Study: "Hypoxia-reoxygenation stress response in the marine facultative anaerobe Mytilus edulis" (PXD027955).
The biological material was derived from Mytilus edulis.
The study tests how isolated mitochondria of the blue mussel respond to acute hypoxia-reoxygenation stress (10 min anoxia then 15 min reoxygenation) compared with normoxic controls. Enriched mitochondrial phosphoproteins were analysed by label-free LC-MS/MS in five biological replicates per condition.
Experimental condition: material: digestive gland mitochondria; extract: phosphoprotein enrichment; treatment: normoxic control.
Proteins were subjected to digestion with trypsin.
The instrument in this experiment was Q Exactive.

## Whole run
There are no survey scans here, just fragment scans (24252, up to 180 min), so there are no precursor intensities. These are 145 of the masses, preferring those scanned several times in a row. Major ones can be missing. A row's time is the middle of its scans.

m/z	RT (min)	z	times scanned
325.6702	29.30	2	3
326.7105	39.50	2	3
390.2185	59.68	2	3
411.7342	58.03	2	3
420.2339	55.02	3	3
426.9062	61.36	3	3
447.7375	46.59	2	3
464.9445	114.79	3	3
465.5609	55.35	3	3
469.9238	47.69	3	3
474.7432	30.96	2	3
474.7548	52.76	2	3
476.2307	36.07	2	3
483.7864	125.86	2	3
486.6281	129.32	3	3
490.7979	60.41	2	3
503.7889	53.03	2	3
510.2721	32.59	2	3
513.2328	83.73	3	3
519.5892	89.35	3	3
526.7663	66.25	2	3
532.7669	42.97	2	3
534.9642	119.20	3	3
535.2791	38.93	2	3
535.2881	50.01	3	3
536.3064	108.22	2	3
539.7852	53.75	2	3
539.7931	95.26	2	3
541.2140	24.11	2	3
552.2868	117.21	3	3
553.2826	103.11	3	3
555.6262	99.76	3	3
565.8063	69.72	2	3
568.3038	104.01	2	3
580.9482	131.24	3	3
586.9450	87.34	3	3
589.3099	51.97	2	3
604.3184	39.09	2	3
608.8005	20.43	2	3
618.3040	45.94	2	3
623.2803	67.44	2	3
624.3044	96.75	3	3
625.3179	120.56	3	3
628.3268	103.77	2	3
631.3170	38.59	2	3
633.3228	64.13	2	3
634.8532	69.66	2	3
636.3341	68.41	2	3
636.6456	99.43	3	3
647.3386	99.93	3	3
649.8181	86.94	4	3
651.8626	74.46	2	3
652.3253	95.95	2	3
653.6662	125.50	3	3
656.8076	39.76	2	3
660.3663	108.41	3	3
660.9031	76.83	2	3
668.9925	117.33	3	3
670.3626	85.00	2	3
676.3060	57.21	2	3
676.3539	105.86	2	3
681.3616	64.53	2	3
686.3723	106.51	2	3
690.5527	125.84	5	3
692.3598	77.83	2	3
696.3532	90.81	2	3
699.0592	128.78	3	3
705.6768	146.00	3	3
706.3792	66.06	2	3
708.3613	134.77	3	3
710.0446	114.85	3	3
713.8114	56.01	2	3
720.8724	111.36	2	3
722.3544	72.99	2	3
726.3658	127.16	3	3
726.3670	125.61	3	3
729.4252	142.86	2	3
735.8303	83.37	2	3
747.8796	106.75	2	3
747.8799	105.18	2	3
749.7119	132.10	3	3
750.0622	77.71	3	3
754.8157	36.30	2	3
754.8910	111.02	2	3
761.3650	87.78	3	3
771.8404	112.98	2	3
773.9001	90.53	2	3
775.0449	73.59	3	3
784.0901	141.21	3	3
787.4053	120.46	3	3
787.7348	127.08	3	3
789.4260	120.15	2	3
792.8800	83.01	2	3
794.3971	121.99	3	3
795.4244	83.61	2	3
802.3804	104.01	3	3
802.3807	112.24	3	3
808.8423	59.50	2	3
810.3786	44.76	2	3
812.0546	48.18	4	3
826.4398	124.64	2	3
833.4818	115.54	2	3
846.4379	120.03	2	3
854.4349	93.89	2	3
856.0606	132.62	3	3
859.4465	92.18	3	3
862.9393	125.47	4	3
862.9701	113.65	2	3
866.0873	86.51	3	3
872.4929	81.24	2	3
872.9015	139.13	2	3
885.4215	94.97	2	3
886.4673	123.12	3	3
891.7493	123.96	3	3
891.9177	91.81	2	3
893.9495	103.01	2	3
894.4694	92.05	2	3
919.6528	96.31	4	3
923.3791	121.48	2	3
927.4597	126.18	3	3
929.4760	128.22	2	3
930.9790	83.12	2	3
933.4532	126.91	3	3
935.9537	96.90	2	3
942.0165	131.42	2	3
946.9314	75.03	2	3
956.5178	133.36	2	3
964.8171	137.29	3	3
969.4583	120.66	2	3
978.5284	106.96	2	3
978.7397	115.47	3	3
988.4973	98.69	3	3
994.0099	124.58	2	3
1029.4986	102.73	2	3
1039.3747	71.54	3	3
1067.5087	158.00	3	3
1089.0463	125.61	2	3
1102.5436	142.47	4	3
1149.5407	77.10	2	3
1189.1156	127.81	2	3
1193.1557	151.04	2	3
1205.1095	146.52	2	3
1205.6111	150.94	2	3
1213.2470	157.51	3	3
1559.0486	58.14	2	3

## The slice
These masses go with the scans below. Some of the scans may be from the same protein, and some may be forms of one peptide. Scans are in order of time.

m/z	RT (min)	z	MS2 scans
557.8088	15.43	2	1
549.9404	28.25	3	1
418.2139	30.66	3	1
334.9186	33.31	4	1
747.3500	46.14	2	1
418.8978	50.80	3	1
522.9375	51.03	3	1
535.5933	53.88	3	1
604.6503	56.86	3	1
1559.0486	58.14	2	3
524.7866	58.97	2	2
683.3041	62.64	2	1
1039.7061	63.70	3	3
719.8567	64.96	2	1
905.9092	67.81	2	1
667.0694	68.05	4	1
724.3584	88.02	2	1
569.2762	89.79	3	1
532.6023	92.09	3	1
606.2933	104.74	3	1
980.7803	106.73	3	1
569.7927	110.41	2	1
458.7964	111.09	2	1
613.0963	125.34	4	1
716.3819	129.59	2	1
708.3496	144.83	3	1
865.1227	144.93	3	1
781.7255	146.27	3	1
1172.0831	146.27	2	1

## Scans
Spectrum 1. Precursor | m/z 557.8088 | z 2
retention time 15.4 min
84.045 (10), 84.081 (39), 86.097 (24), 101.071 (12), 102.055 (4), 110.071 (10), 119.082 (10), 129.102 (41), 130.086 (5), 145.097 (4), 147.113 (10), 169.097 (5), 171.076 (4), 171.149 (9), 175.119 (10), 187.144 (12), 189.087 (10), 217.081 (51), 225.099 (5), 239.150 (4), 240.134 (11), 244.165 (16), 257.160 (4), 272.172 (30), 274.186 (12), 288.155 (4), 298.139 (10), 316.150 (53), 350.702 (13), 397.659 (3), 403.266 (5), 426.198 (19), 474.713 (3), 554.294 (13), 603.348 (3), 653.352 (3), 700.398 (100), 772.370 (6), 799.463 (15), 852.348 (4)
ID: TDVVPAEQKK (very high, 99%)
Protein: Uncharacterized protein (MEDL_39, A0A8S3PP26)
Peak assignments: imm E-H2O 84.045 | imm K-NH3 84.081 | imm Q 101.071 | imm E 102.055 | y1-H2O 129.102 | y1-NH3 130.086 | y1 147.113 | PA internal 169.097 | a2 189.087 | b2 217.081 | QK internal 257.160 | a3 288.155 | b3-H2O 298.139 | b3 316.150 | y6++ 350.702 | y3 403.266 | PAEQ internal 426.198 | PAEQK internal 554.294 | y5 603.348 | y6 700.398 | y7 799.463

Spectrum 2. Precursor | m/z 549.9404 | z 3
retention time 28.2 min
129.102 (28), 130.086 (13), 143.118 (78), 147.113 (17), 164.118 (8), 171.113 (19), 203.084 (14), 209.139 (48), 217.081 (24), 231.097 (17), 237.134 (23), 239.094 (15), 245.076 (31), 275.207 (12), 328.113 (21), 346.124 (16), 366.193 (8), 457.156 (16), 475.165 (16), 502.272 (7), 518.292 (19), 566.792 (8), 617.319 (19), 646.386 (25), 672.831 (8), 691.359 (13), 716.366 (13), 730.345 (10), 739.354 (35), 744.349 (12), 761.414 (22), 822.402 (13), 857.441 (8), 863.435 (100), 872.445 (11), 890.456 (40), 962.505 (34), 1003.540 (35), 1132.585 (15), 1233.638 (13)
ID: AVDETEIEDKGGEKK (very high, 99%)
Protein: Uncharacterized protein (MEDL_12583, A0A8S3QXK3)
Peak assignments: y1-H2O 129.102 | y1-NH3 130.086 | a2 143.118 | y1 147.113 | b2 171.113 | DE-CO internal 217.081 | ET internal 231.097 | DE internal 245.076 | y2 275.207 | DET-H2O internal 328.113 | DET internal 346.124 | DETE internal 475.165 | y9++ 502.272 | y5 518.292 | y10++ 566.792 | y11++ 617.319 | y6 646.386 | y12-H2O++ 672.831 | y13-H2O++ 730.345 | y13++ 739.354 | y7 761.414 | y8-H2O 872.445 | y8 890.456 | y9 1003.540 | y10 1132.585 | y11 1233.638

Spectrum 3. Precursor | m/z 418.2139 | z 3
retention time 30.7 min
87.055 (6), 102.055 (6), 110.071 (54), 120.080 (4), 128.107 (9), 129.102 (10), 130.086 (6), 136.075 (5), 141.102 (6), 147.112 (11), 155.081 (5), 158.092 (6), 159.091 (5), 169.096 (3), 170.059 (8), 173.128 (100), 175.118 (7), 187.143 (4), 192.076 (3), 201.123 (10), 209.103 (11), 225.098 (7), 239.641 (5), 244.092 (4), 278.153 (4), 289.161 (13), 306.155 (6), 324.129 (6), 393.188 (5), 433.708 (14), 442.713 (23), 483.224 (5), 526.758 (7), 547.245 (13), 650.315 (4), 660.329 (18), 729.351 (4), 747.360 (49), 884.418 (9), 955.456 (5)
ID: SIPAHSLEEGGR (very high, 99%)
Protein: Uncharacterized protein (MEDL_12583, A0A8S3QXK3)
Peak assignments: imm E 102.055 | imm H 110.071 | PA-CO internal 141.102 | y1-NH3 158.092 | PA internal 169.096 | a2 173.128 | y1 175.118 | b2 201.123 | AH internal 209.103 | HS internal 225.098 | EGG internal 244.092 | y3 289.161 | PAH internal 306.155 | PAHS internal 393.188 | y8-H2O++ 433.708 | y8++ 442.713 | y10++ 526.758 | y5 547.245 | y6 660.329 | y7-H2O 729.351 | y7 747.360 | y8 884.418 | y9 955.456

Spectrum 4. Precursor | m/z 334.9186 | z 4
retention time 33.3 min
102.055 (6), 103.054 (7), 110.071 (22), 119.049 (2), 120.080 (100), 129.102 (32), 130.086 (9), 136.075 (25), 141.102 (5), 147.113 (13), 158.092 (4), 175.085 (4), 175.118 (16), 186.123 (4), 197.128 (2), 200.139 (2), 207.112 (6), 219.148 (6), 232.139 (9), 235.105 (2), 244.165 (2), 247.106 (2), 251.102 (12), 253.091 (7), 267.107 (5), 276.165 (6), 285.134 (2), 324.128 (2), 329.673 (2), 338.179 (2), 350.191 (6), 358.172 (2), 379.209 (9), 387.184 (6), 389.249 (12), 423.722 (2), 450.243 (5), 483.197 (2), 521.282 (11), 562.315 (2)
ID: FVEDFHETGKK (high, 90%)
Protein: Uncharacterized protein (MEDL_12583, A0A8S3QXK3)
Peak assignments: imm E 102.055 | imm H 110.071 | imm F 120.080 | y1-H2O 129.102 | y1-NH3 130.086 | y1 147.113 | GK internal 186.123 | a2 219.148 | HE internal 267.107 | FH internal 285.134 | y6++ 350.191 | b3-H2O 358.172 | y7++ 423.722 | y5 562.315

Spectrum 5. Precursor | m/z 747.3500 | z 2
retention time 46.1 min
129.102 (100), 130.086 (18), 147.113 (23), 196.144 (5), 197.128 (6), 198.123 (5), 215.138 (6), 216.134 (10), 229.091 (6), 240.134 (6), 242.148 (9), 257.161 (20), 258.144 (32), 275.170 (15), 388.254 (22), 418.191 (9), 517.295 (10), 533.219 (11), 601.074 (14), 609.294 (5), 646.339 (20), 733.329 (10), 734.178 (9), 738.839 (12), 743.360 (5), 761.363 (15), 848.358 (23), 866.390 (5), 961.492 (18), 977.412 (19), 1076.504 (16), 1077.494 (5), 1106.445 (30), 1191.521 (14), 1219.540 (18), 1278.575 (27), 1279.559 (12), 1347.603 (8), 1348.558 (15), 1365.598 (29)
ID: KSSDDSLDEELQK (very high, 99%)
Protein: Uncharacterized protein (MEDL_12583, A0A8S3QXK3)
Peak assignments: y1-H2O 129.102 | y1-NH3 130.086 | y1 147.113 | b2-H2O 198.123 | b2 216.134 | LQ internal 242.148 | y2-H2O 257.161 | y2-NH3 258.144 | y2 275.170 | y3 388.254 | b4 418.191 | y4 517.295 | b5 533.219 | y5 646.339 | b7 733.329 | prec-NH3++ 738.839 | y6-H2O 743.360 | y6 761.363 | b8 848.358 | y8 961.492 | b9 977.412 | y9 1076.504 | b10 1106.445 | y10 1191.521 | b11 1219.540 | y11 1278.575 | b12 1347.603 | y12-NH3 1348.558 | y12 1365.598

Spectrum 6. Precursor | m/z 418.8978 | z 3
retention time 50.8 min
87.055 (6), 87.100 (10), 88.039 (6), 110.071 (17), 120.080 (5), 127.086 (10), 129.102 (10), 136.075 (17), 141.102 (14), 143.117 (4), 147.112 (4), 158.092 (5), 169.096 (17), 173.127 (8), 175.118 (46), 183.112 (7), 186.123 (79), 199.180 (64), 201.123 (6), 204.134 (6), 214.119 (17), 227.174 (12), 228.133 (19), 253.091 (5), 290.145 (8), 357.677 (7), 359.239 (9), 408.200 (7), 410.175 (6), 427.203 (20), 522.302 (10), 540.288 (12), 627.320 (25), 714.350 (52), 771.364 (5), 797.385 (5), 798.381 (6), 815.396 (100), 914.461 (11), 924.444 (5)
ID: IINVTSSLHDR (very high, 99%)
Protein: Uncharacterized protein (MEDL_12583, A0A8S3QXK3)
Peak assignments: imm N 87.055 | imm D 88.039 | imm H 110.071 | y1-NH3 158.092 | VT-CO internal 173.127 | y1 175.118 | VT-H2O internal 183.112 | NV-CO internal 186.123 | a2 199.180 | VT internal 201.123 | NV internal 214.119 | b2 227.174 | IN internal 228.133 | HD internal 253.091 | y2 290.145 | y6++ 357.677 | y7++ 408.200 | y3-NH3 410.175 | y3 427.203 | y4 540.288 | y5 627.320 | y6 714.350 | y7-H2O 797.385 | y7 815.396 | y8 914.461

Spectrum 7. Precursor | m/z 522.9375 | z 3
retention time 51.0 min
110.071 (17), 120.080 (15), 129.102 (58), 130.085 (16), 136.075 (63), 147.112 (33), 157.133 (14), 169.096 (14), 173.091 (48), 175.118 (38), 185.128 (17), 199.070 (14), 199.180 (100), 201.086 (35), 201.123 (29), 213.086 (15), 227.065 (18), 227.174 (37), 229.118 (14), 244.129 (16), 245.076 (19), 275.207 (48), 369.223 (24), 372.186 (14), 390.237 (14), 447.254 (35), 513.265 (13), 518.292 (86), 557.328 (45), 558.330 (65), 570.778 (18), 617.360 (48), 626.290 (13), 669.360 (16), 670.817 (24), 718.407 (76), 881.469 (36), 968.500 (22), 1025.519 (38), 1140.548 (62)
ID: ILAEDGSYTVAGDKK (very high, 99%)
Protein: Uncharacterized protein (MEDL_39, A0A8S3PP26)
Peak assignments: y1-H2O 129.102 | y1-NH3 130.085 | imm Y 136.075 | y1 147.112 | LA-CO internal 157.133 | AE-CO internal 173.091 | LA internal 185.128 | a2 199.180 | AE internal 201.086 | TV internal 201.123 | ED-H2O internal 227.065 | b2 227.174 | DK internal 244.129 | ED internal 245.076 | y2 275.207 | AGDK internal 372.186 | y3 390.237 | y4 447.254 | y10++ 513.265 | y5 518.292 | y11++ 570.778 | y6 617.360 | y12-H2O++ 626.290 | y13++ 670.817 | y7 718.407 | y8 881.469 | y9 968.500 | y10 1025.519 | y11 1140.548

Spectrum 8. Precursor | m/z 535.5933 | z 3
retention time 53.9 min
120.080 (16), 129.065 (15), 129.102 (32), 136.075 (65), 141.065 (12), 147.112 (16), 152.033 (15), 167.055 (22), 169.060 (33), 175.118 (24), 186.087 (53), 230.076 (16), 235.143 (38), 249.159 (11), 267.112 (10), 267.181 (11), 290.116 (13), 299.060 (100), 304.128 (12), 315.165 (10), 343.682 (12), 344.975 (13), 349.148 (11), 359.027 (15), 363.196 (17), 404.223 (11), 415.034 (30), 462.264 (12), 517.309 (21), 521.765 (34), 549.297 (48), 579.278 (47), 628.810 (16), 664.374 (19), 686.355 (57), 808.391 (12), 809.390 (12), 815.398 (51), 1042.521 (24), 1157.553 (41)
ID: GQYVN[+0.9840]GGIEHSVTSR (very high, 99%)
Protein: PEX11B (MEDL_18289, A0A8S3R3V8)
Peak assignments: imm Y 136.075 | b2-NH3 169.060 | y1 175.118 | b2 186.087 | N[+0.9840]GG internal 230.076 | y6++ 343.682 | b3 349.148 | y3 363.196 | y4 462.264 | y10++ 521.765 | y5 549.297 | y11++ 579.278 | y12++ 628.810 | y6 686.355 | y7 815.398 | y10 1042.521 | y11 1157.553

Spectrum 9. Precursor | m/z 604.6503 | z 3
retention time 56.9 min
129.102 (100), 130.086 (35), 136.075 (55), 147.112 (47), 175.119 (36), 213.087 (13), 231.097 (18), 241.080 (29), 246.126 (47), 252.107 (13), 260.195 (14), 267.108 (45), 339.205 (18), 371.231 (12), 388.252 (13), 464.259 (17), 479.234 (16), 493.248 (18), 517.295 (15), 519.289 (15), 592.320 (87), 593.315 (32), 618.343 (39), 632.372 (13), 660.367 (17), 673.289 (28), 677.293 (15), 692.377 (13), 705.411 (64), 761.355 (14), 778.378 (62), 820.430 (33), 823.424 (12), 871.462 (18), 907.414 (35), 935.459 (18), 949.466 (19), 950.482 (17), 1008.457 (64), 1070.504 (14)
ID: LQHNVLVTEC[+57.0215]TEQLK (very high, 99%)
Protein: CUL3 (MEDL_20679, A0A8S3RAM4)
Peak assignments: y1-H2O 129.102 | y1-NH3 130.086 | y1 147.112 | TE-H2O internal 213.087 | TE internal 231.097 | HN internal 252.107 | y2 260.195 | y3-NH3 371.231 | y3 388.252 | HNVL internal 464.259 | QHNV internal 479.234 | b4 493.248 | y4 517.295 | b5 592.320 | y5 618.343 | y6 778.378 | y7 907.414 | y8 1008.457

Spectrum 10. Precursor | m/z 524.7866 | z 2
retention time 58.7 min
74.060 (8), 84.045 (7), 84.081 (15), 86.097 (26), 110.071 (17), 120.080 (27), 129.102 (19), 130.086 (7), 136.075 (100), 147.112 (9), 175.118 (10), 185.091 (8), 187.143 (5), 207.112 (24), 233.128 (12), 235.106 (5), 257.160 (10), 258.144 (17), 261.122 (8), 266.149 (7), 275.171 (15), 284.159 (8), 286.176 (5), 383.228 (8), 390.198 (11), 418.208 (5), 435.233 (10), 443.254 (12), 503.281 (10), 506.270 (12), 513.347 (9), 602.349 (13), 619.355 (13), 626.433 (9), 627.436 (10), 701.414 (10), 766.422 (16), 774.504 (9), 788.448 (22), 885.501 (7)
ID: YPSVVIDQK (very high, 99%)
Protein: Uncharacterized protein (MEDL_39, A0A8S3PP26)
Peak assignments: imm Q-NH3 84.045 | imm K-NH3 84.081 | imm L/I 86.097 | y1-H2O 129.102 | y1-NH3 130.086 | imm Y 136.075 | y1 147.112 | PS internal 185.091 | a2 233.128 | y2-H2O 257.160 | y2-NH3 258.144 | b2 261.122 | PSV-H2O internal 266.149 | y2 275.171 | PSV internal 284.159 | SVV internal 286.176 | PSVV internal 383.228 | y3 390.198 | y8++ 443.254 | y4 503.281 | y5 602.349 | y6 701.414 | y7 788.448 | y8 885.501

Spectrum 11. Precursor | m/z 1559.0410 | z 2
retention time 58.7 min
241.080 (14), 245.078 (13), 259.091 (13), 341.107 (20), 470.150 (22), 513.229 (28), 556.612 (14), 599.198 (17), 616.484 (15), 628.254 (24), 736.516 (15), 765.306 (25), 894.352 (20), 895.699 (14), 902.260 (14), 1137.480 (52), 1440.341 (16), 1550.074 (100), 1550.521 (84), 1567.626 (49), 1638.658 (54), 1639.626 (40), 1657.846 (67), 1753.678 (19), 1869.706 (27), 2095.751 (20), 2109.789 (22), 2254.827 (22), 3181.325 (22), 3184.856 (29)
ID: unassigned

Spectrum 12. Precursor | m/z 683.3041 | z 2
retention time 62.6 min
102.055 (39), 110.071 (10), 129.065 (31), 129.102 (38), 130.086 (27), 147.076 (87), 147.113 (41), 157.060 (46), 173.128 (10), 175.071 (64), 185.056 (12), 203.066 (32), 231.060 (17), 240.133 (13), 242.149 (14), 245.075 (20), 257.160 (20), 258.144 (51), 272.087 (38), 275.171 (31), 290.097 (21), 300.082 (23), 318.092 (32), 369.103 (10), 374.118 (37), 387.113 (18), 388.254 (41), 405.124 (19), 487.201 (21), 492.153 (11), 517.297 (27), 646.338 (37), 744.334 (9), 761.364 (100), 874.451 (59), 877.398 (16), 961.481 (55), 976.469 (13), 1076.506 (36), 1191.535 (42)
Compared with scan 5, this peptide measures about 128.09 Da lighter. Recurring here: scan 5's y2, y3, y4, y5, y6, y8, y9 and y10. Moved by the same mass: that scan's b4 to 290.097 (b3 here), b5 to 405.124 (b4 here).
ID: SSDDSLDEELQK (very high, 99%)
Protein: Uncharacterized protein (MEDL_12583, A0A8S3QXK3)
Peak assignments: imm E 102.055 | y1-H2O 129.102 | y1-NH3 130.086 | a2 147.076 | y1 147.113 | b2-H2O 157.060 | b2 175.071 | SD-H2O internal 185.056 | SD internal 203.066 | DD internal 231.060 | LQ internal 242.149 | DE internal 245.075 | y2-H2O 257.160 | y2-NH3 258.144 | b3-H2O 272.087 | y2 275.171 | b3 290.097 | SDD-H2O internal 300.082 | SDD internal 318.092 | DEE internal 374.118 | b4-H2O 387.113 | y3 388.254 | b4 405.124 | LDEE internal 487.201 | b5 492.153 | y4 517.297 | y5 646.338 | y6-NH3 744.334 | y6 761.364 | y7 874.451 | y8 961.481 | y9 1076.506 | y10 1191.535

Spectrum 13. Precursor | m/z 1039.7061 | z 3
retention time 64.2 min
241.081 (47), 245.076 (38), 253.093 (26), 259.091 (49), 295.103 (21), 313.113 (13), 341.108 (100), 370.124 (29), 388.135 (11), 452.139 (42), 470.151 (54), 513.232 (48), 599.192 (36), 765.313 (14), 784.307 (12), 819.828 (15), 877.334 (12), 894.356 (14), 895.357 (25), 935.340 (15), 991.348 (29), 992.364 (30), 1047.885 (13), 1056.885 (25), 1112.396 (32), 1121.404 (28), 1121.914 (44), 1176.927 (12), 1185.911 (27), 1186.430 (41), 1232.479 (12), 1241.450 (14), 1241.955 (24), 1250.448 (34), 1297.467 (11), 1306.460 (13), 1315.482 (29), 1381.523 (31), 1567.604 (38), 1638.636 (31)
ID: no peptide assigned

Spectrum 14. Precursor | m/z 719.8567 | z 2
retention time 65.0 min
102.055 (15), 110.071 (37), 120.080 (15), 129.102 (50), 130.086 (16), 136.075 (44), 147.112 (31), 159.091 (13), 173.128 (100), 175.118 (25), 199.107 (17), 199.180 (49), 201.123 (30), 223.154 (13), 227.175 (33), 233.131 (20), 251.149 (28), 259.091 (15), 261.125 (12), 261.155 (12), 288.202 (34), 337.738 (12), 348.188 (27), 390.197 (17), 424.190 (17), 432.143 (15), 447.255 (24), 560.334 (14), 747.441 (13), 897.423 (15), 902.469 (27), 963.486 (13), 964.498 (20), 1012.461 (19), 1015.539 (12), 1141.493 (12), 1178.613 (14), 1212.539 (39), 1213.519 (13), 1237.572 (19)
Against scan 7, the neutral mass is about 128.09 Da lighter. Recurring here: scan 7's b2 and y1. Moved by the same mass: scan 7's y5 to 390.197 (y4 here), y10 to 897.423 (y9 here), y11 to 1012.461 (y10 here).
ID: ILAEDGSYTVAGDK (high, 90%)
Protein: Uncharacterized protein (MEDL_39, A0A8S3PP26)
Peak assignments: imm E 102.055 | y1-H2O 129.102 | y1-NH3 130.086 | imm Y 136.075 | y1 147.112 | a2 199.180 | b2 227.175 | y4 390.197 | y9 897.423 | y10 1012.461 | y11 1141.493 | y12 1212.539

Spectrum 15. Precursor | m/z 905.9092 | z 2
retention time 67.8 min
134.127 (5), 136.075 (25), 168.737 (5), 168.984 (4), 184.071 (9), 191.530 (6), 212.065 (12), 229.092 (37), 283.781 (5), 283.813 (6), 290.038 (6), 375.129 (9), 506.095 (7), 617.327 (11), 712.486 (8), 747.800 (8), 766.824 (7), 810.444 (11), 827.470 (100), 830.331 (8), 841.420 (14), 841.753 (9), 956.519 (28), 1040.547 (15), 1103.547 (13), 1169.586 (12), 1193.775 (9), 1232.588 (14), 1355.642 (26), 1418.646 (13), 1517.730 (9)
ID: NNYDAEM[+15.9949]EPLNTNLR as its M+1 isotope (very high, 99%)
Protein: Uncharacterized protein (MEDL_10603, A0A8S3QL15)
Peak assignments: imm Y 136.075 | b2-NH3 212.065 | b2 229.092 | b3-NH3 375.129 | y7-NH3 810.444 | y7 827.470 | y8 956.519 | y9 1103.547 | y10 1232.588 | y12 1418.646

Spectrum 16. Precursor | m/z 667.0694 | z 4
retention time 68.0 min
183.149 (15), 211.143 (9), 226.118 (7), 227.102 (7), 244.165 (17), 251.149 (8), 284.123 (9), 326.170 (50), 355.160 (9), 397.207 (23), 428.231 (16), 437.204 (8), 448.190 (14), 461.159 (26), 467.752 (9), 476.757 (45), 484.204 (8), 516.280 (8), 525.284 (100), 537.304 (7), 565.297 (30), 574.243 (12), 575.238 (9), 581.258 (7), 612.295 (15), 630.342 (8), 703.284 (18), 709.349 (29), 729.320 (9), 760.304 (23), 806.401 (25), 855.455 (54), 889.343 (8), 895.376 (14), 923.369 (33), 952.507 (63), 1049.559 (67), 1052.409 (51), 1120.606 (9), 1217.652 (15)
ID: YC[+57.0215]HLEGYEPLDAPAPPPQEEKPK (very high, 99%)
Protein: Uncharacterized protein (MEDL_12583, A0A8S3QXK3)
Peak assignments: PL-CO internal 183.149 | PL internal 211.143 | PQ internal 226.118 | EP internal 227.102 | y2 244.165 | HL internal 251.149 | DAP internal 284.123 | PLD internal 326.170 | PQE internal 355.160 | PLDA internal 397.207 | y7++ 428.231 | b3 461.159 | y8-H2O++ 467.752 | y8++ 476.757 | PQEE internal 484.204 | y9-H2O++ 516.280 | y9++ 525.284 | PLDAPA internal 565.297 | b4 574.243 | b9++ 575.238 | PPQEE internal 581.258 | PQEEK internal 612.295 | y5 630.342 | b5 703.284 | PPQEEK internal 709.349 | b6 760.304 | y7 855.455 | a7 895.376 | b7 923.369 | y8 952.507 | y9 1049.559 | b8 1052.409 | y10 1120.606 | y11 1217.652

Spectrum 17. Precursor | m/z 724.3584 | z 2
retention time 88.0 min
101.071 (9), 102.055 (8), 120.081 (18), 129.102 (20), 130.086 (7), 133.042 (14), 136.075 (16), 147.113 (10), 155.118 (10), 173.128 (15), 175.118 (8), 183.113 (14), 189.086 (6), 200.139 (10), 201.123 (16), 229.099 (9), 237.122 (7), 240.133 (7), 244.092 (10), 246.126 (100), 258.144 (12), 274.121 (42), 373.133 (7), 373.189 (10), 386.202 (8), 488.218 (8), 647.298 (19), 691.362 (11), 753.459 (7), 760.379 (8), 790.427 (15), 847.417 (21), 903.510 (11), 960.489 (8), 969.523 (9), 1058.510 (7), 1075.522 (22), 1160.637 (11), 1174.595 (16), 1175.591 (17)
ID: C[+57.0215]LVDLSINEEQK (very high, 99%)
Protein: Uncharacterized protein (MEDL_12583, A0A8S3QXK3)
Peak assignments: imm Q 101.071 | imm E 102.055 | y1-H2O 129.102 | y1-NH3 130.086 | a1 133.042 | y1 147.113 | LS-CO internal 173.128 | LS-H2O internal 183.113 | LS internal 201.123 | NE internal 244.092 | a2 246.126 | y2-NH3 258.144 | b2 274.121 | NEE internal 373.133 | b3 373.189 | y3-H2O 386.202 | b4 488.218 | y5 647.298 | y6 760.379 | y7 847.417 | y8 960.489 | y9-NH3 1058.510 | y9 1075.522 | y10 1174.595 | y10 iso1 1175.591

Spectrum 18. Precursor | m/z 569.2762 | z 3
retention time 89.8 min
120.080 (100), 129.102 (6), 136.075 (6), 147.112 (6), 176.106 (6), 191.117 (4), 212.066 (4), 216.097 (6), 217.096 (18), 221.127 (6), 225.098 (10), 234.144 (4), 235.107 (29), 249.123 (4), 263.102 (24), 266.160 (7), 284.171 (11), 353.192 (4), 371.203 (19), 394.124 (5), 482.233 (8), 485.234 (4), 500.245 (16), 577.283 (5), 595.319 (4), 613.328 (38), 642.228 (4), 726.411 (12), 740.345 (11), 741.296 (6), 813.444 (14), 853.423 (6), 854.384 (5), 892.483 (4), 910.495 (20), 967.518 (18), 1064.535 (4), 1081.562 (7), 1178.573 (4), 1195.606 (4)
ID: FDFTNNGPSILESHK (very high, 99%)
Protein: Uncharacterized protein (MEDL_39, A0A8S3PP26)
Peak assignments: imm F 120.080 | y1-H2O 129.102 | y1 147.112 | TN internal 216.097 | FT-CO internal 221.127 | SH internal 225.098 | a2 235.107 | FT internal 249.123 | b2 263.102 | y2-H2O 266.160 | y2 284.171 | y3-H2O 353.192 | y3 371.203 | y4-H2O 482.233 | y4 500.245 | y5-H2O 595.319 | y5 613.328 | y6 726.411 | y7 813.444 | y8-H2O 892.483 | y8 910.495 | y9 967.518 | y10-NH3 1064.535 | y10 1081.562 | y11-NH3 1178.573 | y11 1195.606
Probably mixed in: DNGM[+15.9949]HAVIIYDDLSK [z=3] - y2 234.144 | y5 577.283 | b6 642.228 | y6 740.345 | b7 741.296 | y7 853.423 | b8 854.384

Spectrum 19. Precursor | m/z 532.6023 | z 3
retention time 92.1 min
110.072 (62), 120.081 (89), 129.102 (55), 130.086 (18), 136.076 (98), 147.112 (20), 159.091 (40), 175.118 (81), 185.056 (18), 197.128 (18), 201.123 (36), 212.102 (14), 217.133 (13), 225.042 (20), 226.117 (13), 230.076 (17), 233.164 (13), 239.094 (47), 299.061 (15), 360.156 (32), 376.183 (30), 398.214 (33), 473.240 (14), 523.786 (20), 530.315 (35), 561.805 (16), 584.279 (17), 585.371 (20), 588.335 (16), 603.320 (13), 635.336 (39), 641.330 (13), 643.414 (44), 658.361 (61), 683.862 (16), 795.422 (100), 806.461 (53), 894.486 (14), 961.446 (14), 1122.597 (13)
ID: DNPFDLVHQQVQR (very high, 99%)
Protein: MYCBP-associated protein (MEDL_59006, A0A8S3UXJ0)
Peak assignments: imm H 110.072 | imm F 120.081 | y1 175.118 | NP internal 212.102 | b2 230.076 | PFD internal 360.156 | FDL internal 376.183 | y6++ 398.214 | PFDL internal 473.240 | y9++ 561.805 | y10++ 635.336 | y5-NH3 641.330 | y5 658.361 | y11++ 683.862 | y6 795.422 | y7 894.486 | y9 1122.597

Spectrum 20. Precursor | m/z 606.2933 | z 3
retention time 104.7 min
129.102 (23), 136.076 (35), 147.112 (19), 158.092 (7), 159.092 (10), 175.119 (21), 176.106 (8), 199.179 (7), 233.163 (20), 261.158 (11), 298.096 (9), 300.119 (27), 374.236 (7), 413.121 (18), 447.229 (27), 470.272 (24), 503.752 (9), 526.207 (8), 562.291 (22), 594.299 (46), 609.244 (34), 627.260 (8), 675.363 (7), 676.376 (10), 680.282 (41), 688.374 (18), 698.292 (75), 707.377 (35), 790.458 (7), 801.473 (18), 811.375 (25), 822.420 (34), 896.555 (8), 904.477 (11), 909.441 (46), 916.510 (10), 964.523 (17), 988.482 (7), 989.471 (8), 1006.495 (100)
ID: HC[+57.0215]DLTAIPSDLFANSR (very high, 99%)
Protein: CPN2 (MEDL_22407, A0A8S3RJI7)
Peak assignments: y1-NH3 158.092 | y1 175.119 | LF-CO internal 233.163 | LF internal 261.158 | b2 298.096 | PSD internal 300.119 | b3 413.121 | y4 447.229 | y9++ 503.752 | b4 526.207 | y5 594.299 | b5-H2O 609.244 | b5 627.260 | b6-H2O 680.282 | b6 698.292 | y6 707.377 | b7 811.375 | y8 909.441 | y9-H2O 988.482 | y9-NH3 989.471 | y9 1006.495

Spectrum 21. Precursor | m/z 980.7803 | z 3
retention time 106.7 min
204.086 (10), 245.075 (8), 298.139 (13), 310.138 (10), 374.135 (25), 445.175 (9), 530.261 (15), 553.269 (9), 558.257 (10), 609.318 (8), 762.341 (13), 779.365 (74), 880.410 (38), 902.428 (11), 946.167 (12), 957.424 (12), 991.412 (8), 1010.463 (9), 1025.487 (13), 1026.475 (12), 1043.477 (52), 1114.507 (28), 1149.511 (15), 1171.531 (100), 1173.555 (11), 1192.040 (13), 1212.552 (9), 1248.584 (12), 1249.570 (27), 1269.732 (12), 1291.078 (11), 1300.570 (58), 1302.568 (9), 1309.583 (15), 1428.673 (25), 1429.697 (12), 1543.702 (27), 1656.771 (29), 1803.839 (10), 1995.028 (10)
ID: APEM[+15.9949]LSTEDFFLDKEGAYTPEQSYR (very high, 99%)
Protein: Uncharacterized protein (MEDL_12583, A0A8S3QXK3)
Peak assignments: ED internal 245.075 | b3 298.139 | PEM[+15.9949] internal 374.135 | b4 445.175 | a5 530.261 | y4 553.269 | b5 558.257 | y6-NH3 762.341 | y6 779.365 | y7 880.410 | y15++ 902.428 | y8-H2O 1025.487 | y8 1043.477 | y9 1114.507 | y10 1171.531 | y20++ 1192.040 | y21++ 1248.584 | b22-H2O++ 1249.570 | y11 1300.570 | y12 1428.673 | y13 1543.702 | y14 1656.771 | y15 1803.839

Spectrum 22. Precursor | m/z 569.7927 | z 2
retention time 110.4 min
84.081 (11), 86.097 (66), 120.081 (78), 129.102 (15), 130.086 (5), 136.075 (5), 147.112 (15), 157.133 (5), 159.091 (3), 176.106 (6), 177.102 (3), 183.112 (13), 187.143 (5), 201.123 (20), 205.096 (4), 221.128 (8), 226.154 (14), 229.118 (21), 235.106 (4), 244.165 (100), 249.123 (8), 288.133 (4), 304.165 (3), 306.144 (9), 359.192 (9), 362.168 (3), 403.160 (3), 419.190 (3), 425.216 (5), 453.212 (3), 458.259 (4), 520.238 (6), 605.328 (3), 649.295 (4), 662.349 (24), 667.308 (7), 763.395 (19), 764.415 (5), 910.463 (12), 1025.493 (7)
ID: LDFTGFVDPK (very high, 99%)
Protein: Uncharacterized protein (MEDL_10603, A0A8S3QL15)
Peak assignments: imm K-NH3 84.081 | imm L/I 86.097 | imm F 120.081 | y1-H2O 129.102 | y1-NH3 130.086 | y1 147.112 | GF-CO internal 177.102 | a2 201.123 | GF internal 205.096 | FT-CO internal 221.128 | y2-H2O 226.154 | b2 229.118 | y2 244.165 | FT internal 249.123 | FTG-H2O internal 288.133 | GFV internal 304.165 | FTG internal 306.144 | y3 359.192 | FVD internal 362.168 | GFVD internal 419.190 | FTGF internal 453.212 | y4 458.259 | y5 605.328 | y6 662.349 | y7 763.395 | y8 910.463 | y9 1025.493

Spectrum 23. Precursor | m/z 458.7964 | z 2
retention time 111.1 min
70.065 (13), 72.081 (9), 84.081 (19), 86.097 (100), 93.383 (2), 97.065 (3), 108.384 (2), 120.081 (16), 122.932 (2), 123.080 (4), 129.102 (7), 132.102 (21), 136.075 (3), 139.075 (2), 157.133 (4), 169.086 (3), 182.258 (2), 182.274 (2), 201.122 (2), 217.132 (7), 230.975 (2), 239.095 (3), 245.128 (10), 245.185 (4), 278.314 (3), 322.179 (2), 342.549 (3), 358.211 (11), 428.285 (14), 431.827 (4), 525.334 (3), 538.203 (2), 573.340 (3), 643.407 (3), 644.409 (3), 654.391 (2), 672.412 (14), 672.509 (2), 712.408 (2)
ID: KSIVPFLL (very high, 99%)
Protein: very-long-chain enoyl-CoA reductase (MEDL_17053, A0A8S3R6L9)
Peak assignments: imm P 70.065 | imm V 72.081 | imm K-NH3 84.081 | imm L/I 86.097 | imm F 120.081 | y1 132.102 | SI internal 201.122 | PF-CO internal 217.132 | PF internal 245.128 | y2 245.185 | PFL internal 358.211 | b4 428.285 | b5 525.334 | a6 644.409 | b6-H2O 654.391 | b6 672.412

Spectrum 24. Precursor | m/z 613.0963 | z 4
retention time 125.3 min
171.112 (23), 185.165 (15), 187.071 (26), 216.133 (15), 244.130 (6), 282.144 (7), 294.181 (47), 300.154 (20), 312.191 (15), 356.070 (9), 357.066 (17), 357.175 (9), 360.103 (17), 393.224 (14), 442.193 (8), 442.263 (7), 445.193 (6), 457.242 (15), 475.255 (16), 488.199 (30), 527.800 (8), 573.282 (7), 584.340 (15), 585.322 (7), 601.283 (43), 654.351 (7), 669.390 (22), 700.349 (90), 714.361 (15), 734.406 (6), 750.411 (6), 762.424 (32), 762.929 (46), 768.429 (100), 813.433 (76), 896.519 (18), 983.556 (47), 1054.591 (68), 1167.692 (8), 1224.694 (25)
ID: none found

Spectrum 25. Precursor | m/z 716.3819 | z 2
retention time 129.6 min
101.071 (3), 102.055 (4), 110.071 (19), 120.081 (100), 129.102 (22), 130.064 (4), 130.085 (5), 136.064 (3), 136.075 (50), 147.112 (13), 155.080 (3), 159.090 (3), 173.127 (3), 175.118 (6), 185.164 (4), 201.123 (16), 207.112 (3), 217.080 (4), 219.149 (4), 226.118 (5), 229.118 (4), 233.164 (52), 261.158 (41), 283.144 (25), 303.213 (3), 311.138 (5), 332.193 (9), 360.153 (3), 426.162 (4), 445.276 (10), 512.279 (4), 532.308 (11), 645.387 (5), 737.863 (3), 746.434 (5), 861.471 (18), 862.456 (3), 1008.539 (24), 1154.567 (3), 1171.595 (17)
ID: LFYFDTLSLANK (very high, 99%)
Protein: MCUR1 (MEDL_67598, A0A8S3VM80)
Peak assignments: imm F 120.081 | y1-H2O 129.102 | y1-NH3 130.085 | imm Y 136.075 | y1 147.112 | LS-CO internal 173.127 | LS internal 201.123 | DT internal 217.080 | a2 233.164 | b2 261.158 | FY-CO internal 283.144 | FY internal 311.138 | y3 332.193 | YFD internal 426.162 | y4 445.276 | y5 532.308 | y6 645.387 | y7 746.434 | y8 861.471 | y9 1008.539 | y10-NH3 1154.567 | b10 1171.595

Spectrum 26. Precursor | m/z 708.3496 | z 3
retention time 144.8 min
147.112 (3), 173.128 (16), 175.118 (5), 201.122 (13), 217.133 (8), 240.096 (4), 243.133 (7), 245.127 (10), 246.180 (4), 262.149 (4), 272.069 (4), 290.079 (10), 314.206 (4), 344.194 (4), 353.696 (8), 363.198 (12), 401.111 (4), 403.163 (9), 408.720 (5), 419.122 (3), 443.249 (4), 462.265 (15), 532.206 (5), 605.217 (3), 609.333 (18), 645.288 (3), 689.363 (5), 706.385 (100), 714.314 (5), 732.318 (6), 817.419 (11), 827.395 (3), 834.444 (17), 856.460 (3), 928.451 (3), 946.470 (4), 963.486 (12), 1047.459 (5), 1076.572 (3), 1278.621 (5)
ID: SILEC[+57.0215]ELSDLEQPFVTSR (very high, 99%)
Protein: Uncharacterized protein (MEDL_39, A0A8S3PP26)
Peak assignments: a2 173.128 | y1 175.118 | b2 201.122 | LE internal 243.133 | y2-NH3 245.127 | y2 262.149 | EC[+57.0215]-H2O internal 272.069 | EC[+57.0215] internal 290.079 | b3 314.206 | PFV internal 344.194 | y6++ 353.696 | y3 363.198 | EC[+57.0215]E-H2O internal 401.111 | LEC[+57.0215] internal 403.163 | y7-H2O++ 408.720 | EC[+57.0215]E internal 419.122 | b4 443.249 | y4 462.265 | LEC[+57.0215]E internal 532.206 | y5 609.333 | y6-NH3 689.363 | y6 706.385 | b6-H2O 714.314 | b6 732.318 | y7-NH3 817.419 | b7-H2O 827.395 | y7 834.444 | y8 963.486 | b9 1047.459 | y9 1076.572 | y11 1278.621

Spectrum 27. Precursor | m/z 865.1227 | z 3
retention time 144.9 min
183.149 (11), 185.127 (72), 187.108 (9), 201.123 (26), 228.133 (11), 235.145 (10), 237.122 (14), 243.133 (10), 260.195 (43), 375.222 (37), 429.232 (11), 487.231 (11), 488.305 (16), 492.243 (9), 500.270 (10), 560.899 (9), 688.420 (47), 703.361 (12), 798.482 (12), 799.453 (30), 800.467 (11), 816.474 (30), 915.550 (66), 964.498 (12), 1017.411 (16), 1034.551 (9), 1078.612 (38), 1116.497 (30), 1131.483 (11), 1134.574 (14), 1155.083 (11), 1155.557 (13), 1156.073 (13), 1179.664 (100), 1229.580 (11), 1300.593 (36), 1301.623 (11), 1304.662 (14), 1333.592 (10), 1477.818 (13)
ID: AIVSEEGEDGKNAITYVQSLLDLK as its M+1 isotope (very high, 99%)
Protein: CUL3 (MEDL_20679, A0A8S3RAM4)
Peak assignments: b2 185.127 | VS internal 187.108 | SL internal 201.123 | VQ internal 228.133 | y2 260.195 | y3 375.222 | IVSE internal 429.232 | y4 488.305 | TYVQ internal 492.243 | b5 500.270 | y6 688.420 | y7-NH3 799.453 | y7 816.474 | y8 915.550 | y9 1078.612 | y21++ 1155.083 | y10 1179.664 | b13 1300.593 | y13 1477.818

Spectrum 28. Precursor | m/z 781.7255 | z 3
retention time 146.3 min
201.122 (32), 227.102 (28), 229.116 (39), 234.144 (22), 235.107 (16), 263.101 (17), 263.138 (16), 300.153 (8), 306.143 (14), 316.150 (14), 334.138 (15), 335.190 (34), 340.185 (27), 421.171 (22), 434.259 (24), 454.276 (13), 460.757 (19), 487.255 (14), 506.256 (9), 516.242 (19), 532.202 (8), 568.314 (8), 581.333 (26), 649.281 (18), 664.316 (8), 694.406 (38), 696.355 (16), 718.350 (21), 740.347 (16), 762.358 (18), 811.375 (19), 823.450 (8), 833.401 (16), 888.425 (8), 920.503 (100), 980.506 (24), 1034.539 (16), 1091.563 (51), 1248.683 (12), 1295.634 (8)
ID: VESFADIAFDGVGNPELFVTSK as its M+1 isotope (very high, 99%)
Protein: Uncharacterized protein (MEDL_39, A0A8S3PP26)
Peak assignments: a2 201.122 | PE internal 227.102 | b2 229.116 | y2 234.144 | SF internal 235.107 | FD internal 263.101 | ADI internal 300.153 | SFA internal 306.143 | b3 316.150 | FAD internal 334.138 | y3 335.190 | PEL internal 340.185 | SFAD internal 421.171 | y4 434.259 | y8++ 460.757 | PELF internal 487.255 | b5-H2O 516.242 | y5 581.333 | b6 649.281 | y6 694.406 | b7 762.358 | y7 823.450 | b8 833.401 | y8 920.503 | y9 1034.539 | y10 1091.563

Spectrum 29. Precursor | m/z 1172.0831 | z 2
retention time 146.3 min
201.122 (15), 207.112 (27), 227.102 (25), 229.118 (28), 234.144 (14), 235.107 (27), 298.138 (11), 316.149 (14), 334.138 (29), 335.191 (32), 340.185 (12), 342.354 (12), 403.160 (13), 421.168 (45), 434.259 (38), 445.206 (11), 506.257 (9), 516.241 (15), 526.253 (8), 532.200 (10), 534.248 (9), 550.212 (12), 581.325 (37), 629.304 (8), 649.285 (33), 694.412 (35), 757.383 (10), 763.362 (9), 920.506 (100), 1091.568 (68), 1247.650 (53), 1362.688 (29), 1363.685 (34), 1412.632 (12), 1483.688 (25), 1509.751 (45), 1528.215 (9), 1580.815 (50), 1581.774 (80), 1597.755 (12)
ID: VESFADIAFDGVGNPELFVTSK as its M+1 isotope (very high, 99%)
Protein: Uncharacterized protein (MEDL_39, A0A8S3PP26)
Peak assignments: a2 201.122 | SF-CO internal 207.112 | PE internal 227.102 | b2 229.118 | y2 234.144 | SF internal 235.107 | b3-H2O 298.138 | b3 316.149 | FAD internal 334.138 | y3 335.191 | PEL internal 340.185 | SFAD internal 421.168 | y4 434.259 | b4-H2O 445.206 | a5 506.257 | b5-H2O 516.241 | b5 534.248 | y5 581.325 | b6 649.285 | y6 694.412 | y8 920.506 | y10 1091.568 | y12 1247.650 | y13 1362.688 | y13 iso1 1363.685 | y14 1509.751

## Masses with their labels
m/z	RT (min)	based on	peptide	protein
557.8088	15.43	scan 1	TDVVPAEQKK	Uncharacterized protein (A0A8S3PP26)
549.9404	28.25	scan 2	AVDETEIEDKGGEKK	Uncharacterized protein (A0A8S3QXK3)
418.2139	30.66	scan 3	SIPAHSLEEGGR	Uncharacterized protein (A0A8S3QXK3)
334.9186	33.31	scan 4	FVEDFHETGKK	Uncharacterized protein (A0A8S3QXK3)
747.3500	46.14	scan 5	KSSDDSLDEELQK	Uncharacterized protein (A0A8S3QXK3)
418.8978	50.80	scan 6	IINVTSSLHDR	Uncharacterized protein (A0A8S3QXK3)
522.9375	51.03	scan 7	ILAEDGSYTVAGDKK	Uncharacterized protein (A0A8S3PP26)
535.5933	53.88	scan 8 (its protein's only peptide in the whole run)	GQYVN[+0.9840]GGIEHSVTSR	PEX11B (A0A8S3R3V8) (rests on one peptide)
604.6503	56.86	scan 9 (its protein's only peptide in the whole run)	LQHNVLVTEC[+57.0215]TEQLK	CUL3 (A0A8S3RAM4) (rests on one peptide)
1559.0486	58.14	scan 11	unknown	-
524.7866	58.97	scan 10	YPSVVIDQK	Uncharacterized protein (A0A8S3PP26)
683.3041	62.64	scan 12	SSDDSLDEELQK	Uncharacterized protein (A0A8S3QXK3)
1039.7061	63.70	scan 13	unknown	-
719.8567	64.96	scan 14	ILAEDGSYTVAGDK	Uncharacterized protein (A0A8S3PP26)
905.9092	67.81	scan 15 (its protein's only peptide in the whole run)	NNYDAEM[+15.9949]EPLNTNLR as its M+1 isotope	Uncharacterized protein (A0A8S3QL15) (rests on one peptide)
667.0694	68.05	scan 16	YC[+57.0215]HLEGYEPLDAPAPPPQEEKPK	Uncharacterized protein (A0A8S3QXK3)
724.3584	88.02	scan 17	C[+57.0215]LVDLSINEEQK	Uncharacterized protein (A0A8S3QXK3)
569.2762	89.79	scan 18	FDFTNNGPSILESHK	Uncharacterized protein (A0A8S3PP26)
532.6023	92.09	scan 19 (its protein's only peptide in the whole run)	DNPFDLVHQQVQR	MYCBP-associated protein (A0A8S3UXJ0) (rests on one peptide)
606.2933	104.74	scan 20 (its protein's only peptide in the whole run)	HC[+57.0215]DLTAIPSDLFANSR	CPN2 (A0A8S3RJI7) (rests on one peptide)
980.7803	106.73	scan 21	APEM[+15.9949]LSTEDFFLDKEGAYTPEQSYR	Uncharacterized protein (A0A8S3QXK3)
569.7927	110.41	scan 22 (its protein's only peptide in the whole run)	LDFTGFVDPK	Uncharacterized protein (A0A8S3QL15) (rests on one peptide)
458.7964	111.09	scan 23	KSIVPFLL	very-long-chain enoyl-CoA reductase (A0A8S3R6L9)
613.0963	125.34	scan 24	unknown	-
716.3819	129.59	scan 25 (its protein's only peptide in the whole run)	LFYFDTLSLANK	MCUR1 (A0A8S3VM80) (rests on one peptide)
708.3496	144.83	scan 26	SILEC[+57.0215]ELSDLEQPFVTSR	Uncharacterized protein (A0A8S3PP26)
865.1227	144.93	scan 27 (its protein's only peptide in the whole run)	AIVSEEGEDGKNAITYVQSLLDLK as its M+1 isotope	CUL3 (A0A8S3RAM4) (rests on one peptide)
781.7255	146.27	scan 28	VESFADIAFDGVGNPELFVTSK as its M+1 isotope	Uncharacterized protein (A0A8S3PP26)
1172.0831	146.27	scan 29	VESFADIAFDGVGNPELFVTSK as its M+1 isotope	Uncharacterized protein (A0A8S3PP26)

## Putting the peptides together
- Scans 1, 7, 10, 14, 18, 26, 28 and 29: 7 peptides of Uncharacterized protein (MEDL_39, A0A8S3PP26). These scans cover residues 362-376, 542-559, 605-626, 636-650, 660-668 and 802-811 of its 898 residues.
- Scans 2, 3, 4, 5, 6, 12, 16, 17 and 21: 9 peptides of Uncharacterized protein (MEDL_12583, A0A8S3QXK3). These scans cover residues 86-96, 152-162, 169-193, 256-279, 293-305, 314-336 and 346-360 of its 446 residues.
- Scans 9 and 27: 2 peptides of CUL3 (MEDL_20679, A0A8S3RAM4). These scans cover residues 319-342 and 714-728 of its 765 residues.
- Scans 15 and 22: 2 peptides of Uncharacterized protein (MEDL_10603, A0A8S3QL15). These scans cover residues 254-263 and 602-616 of its 620 residues.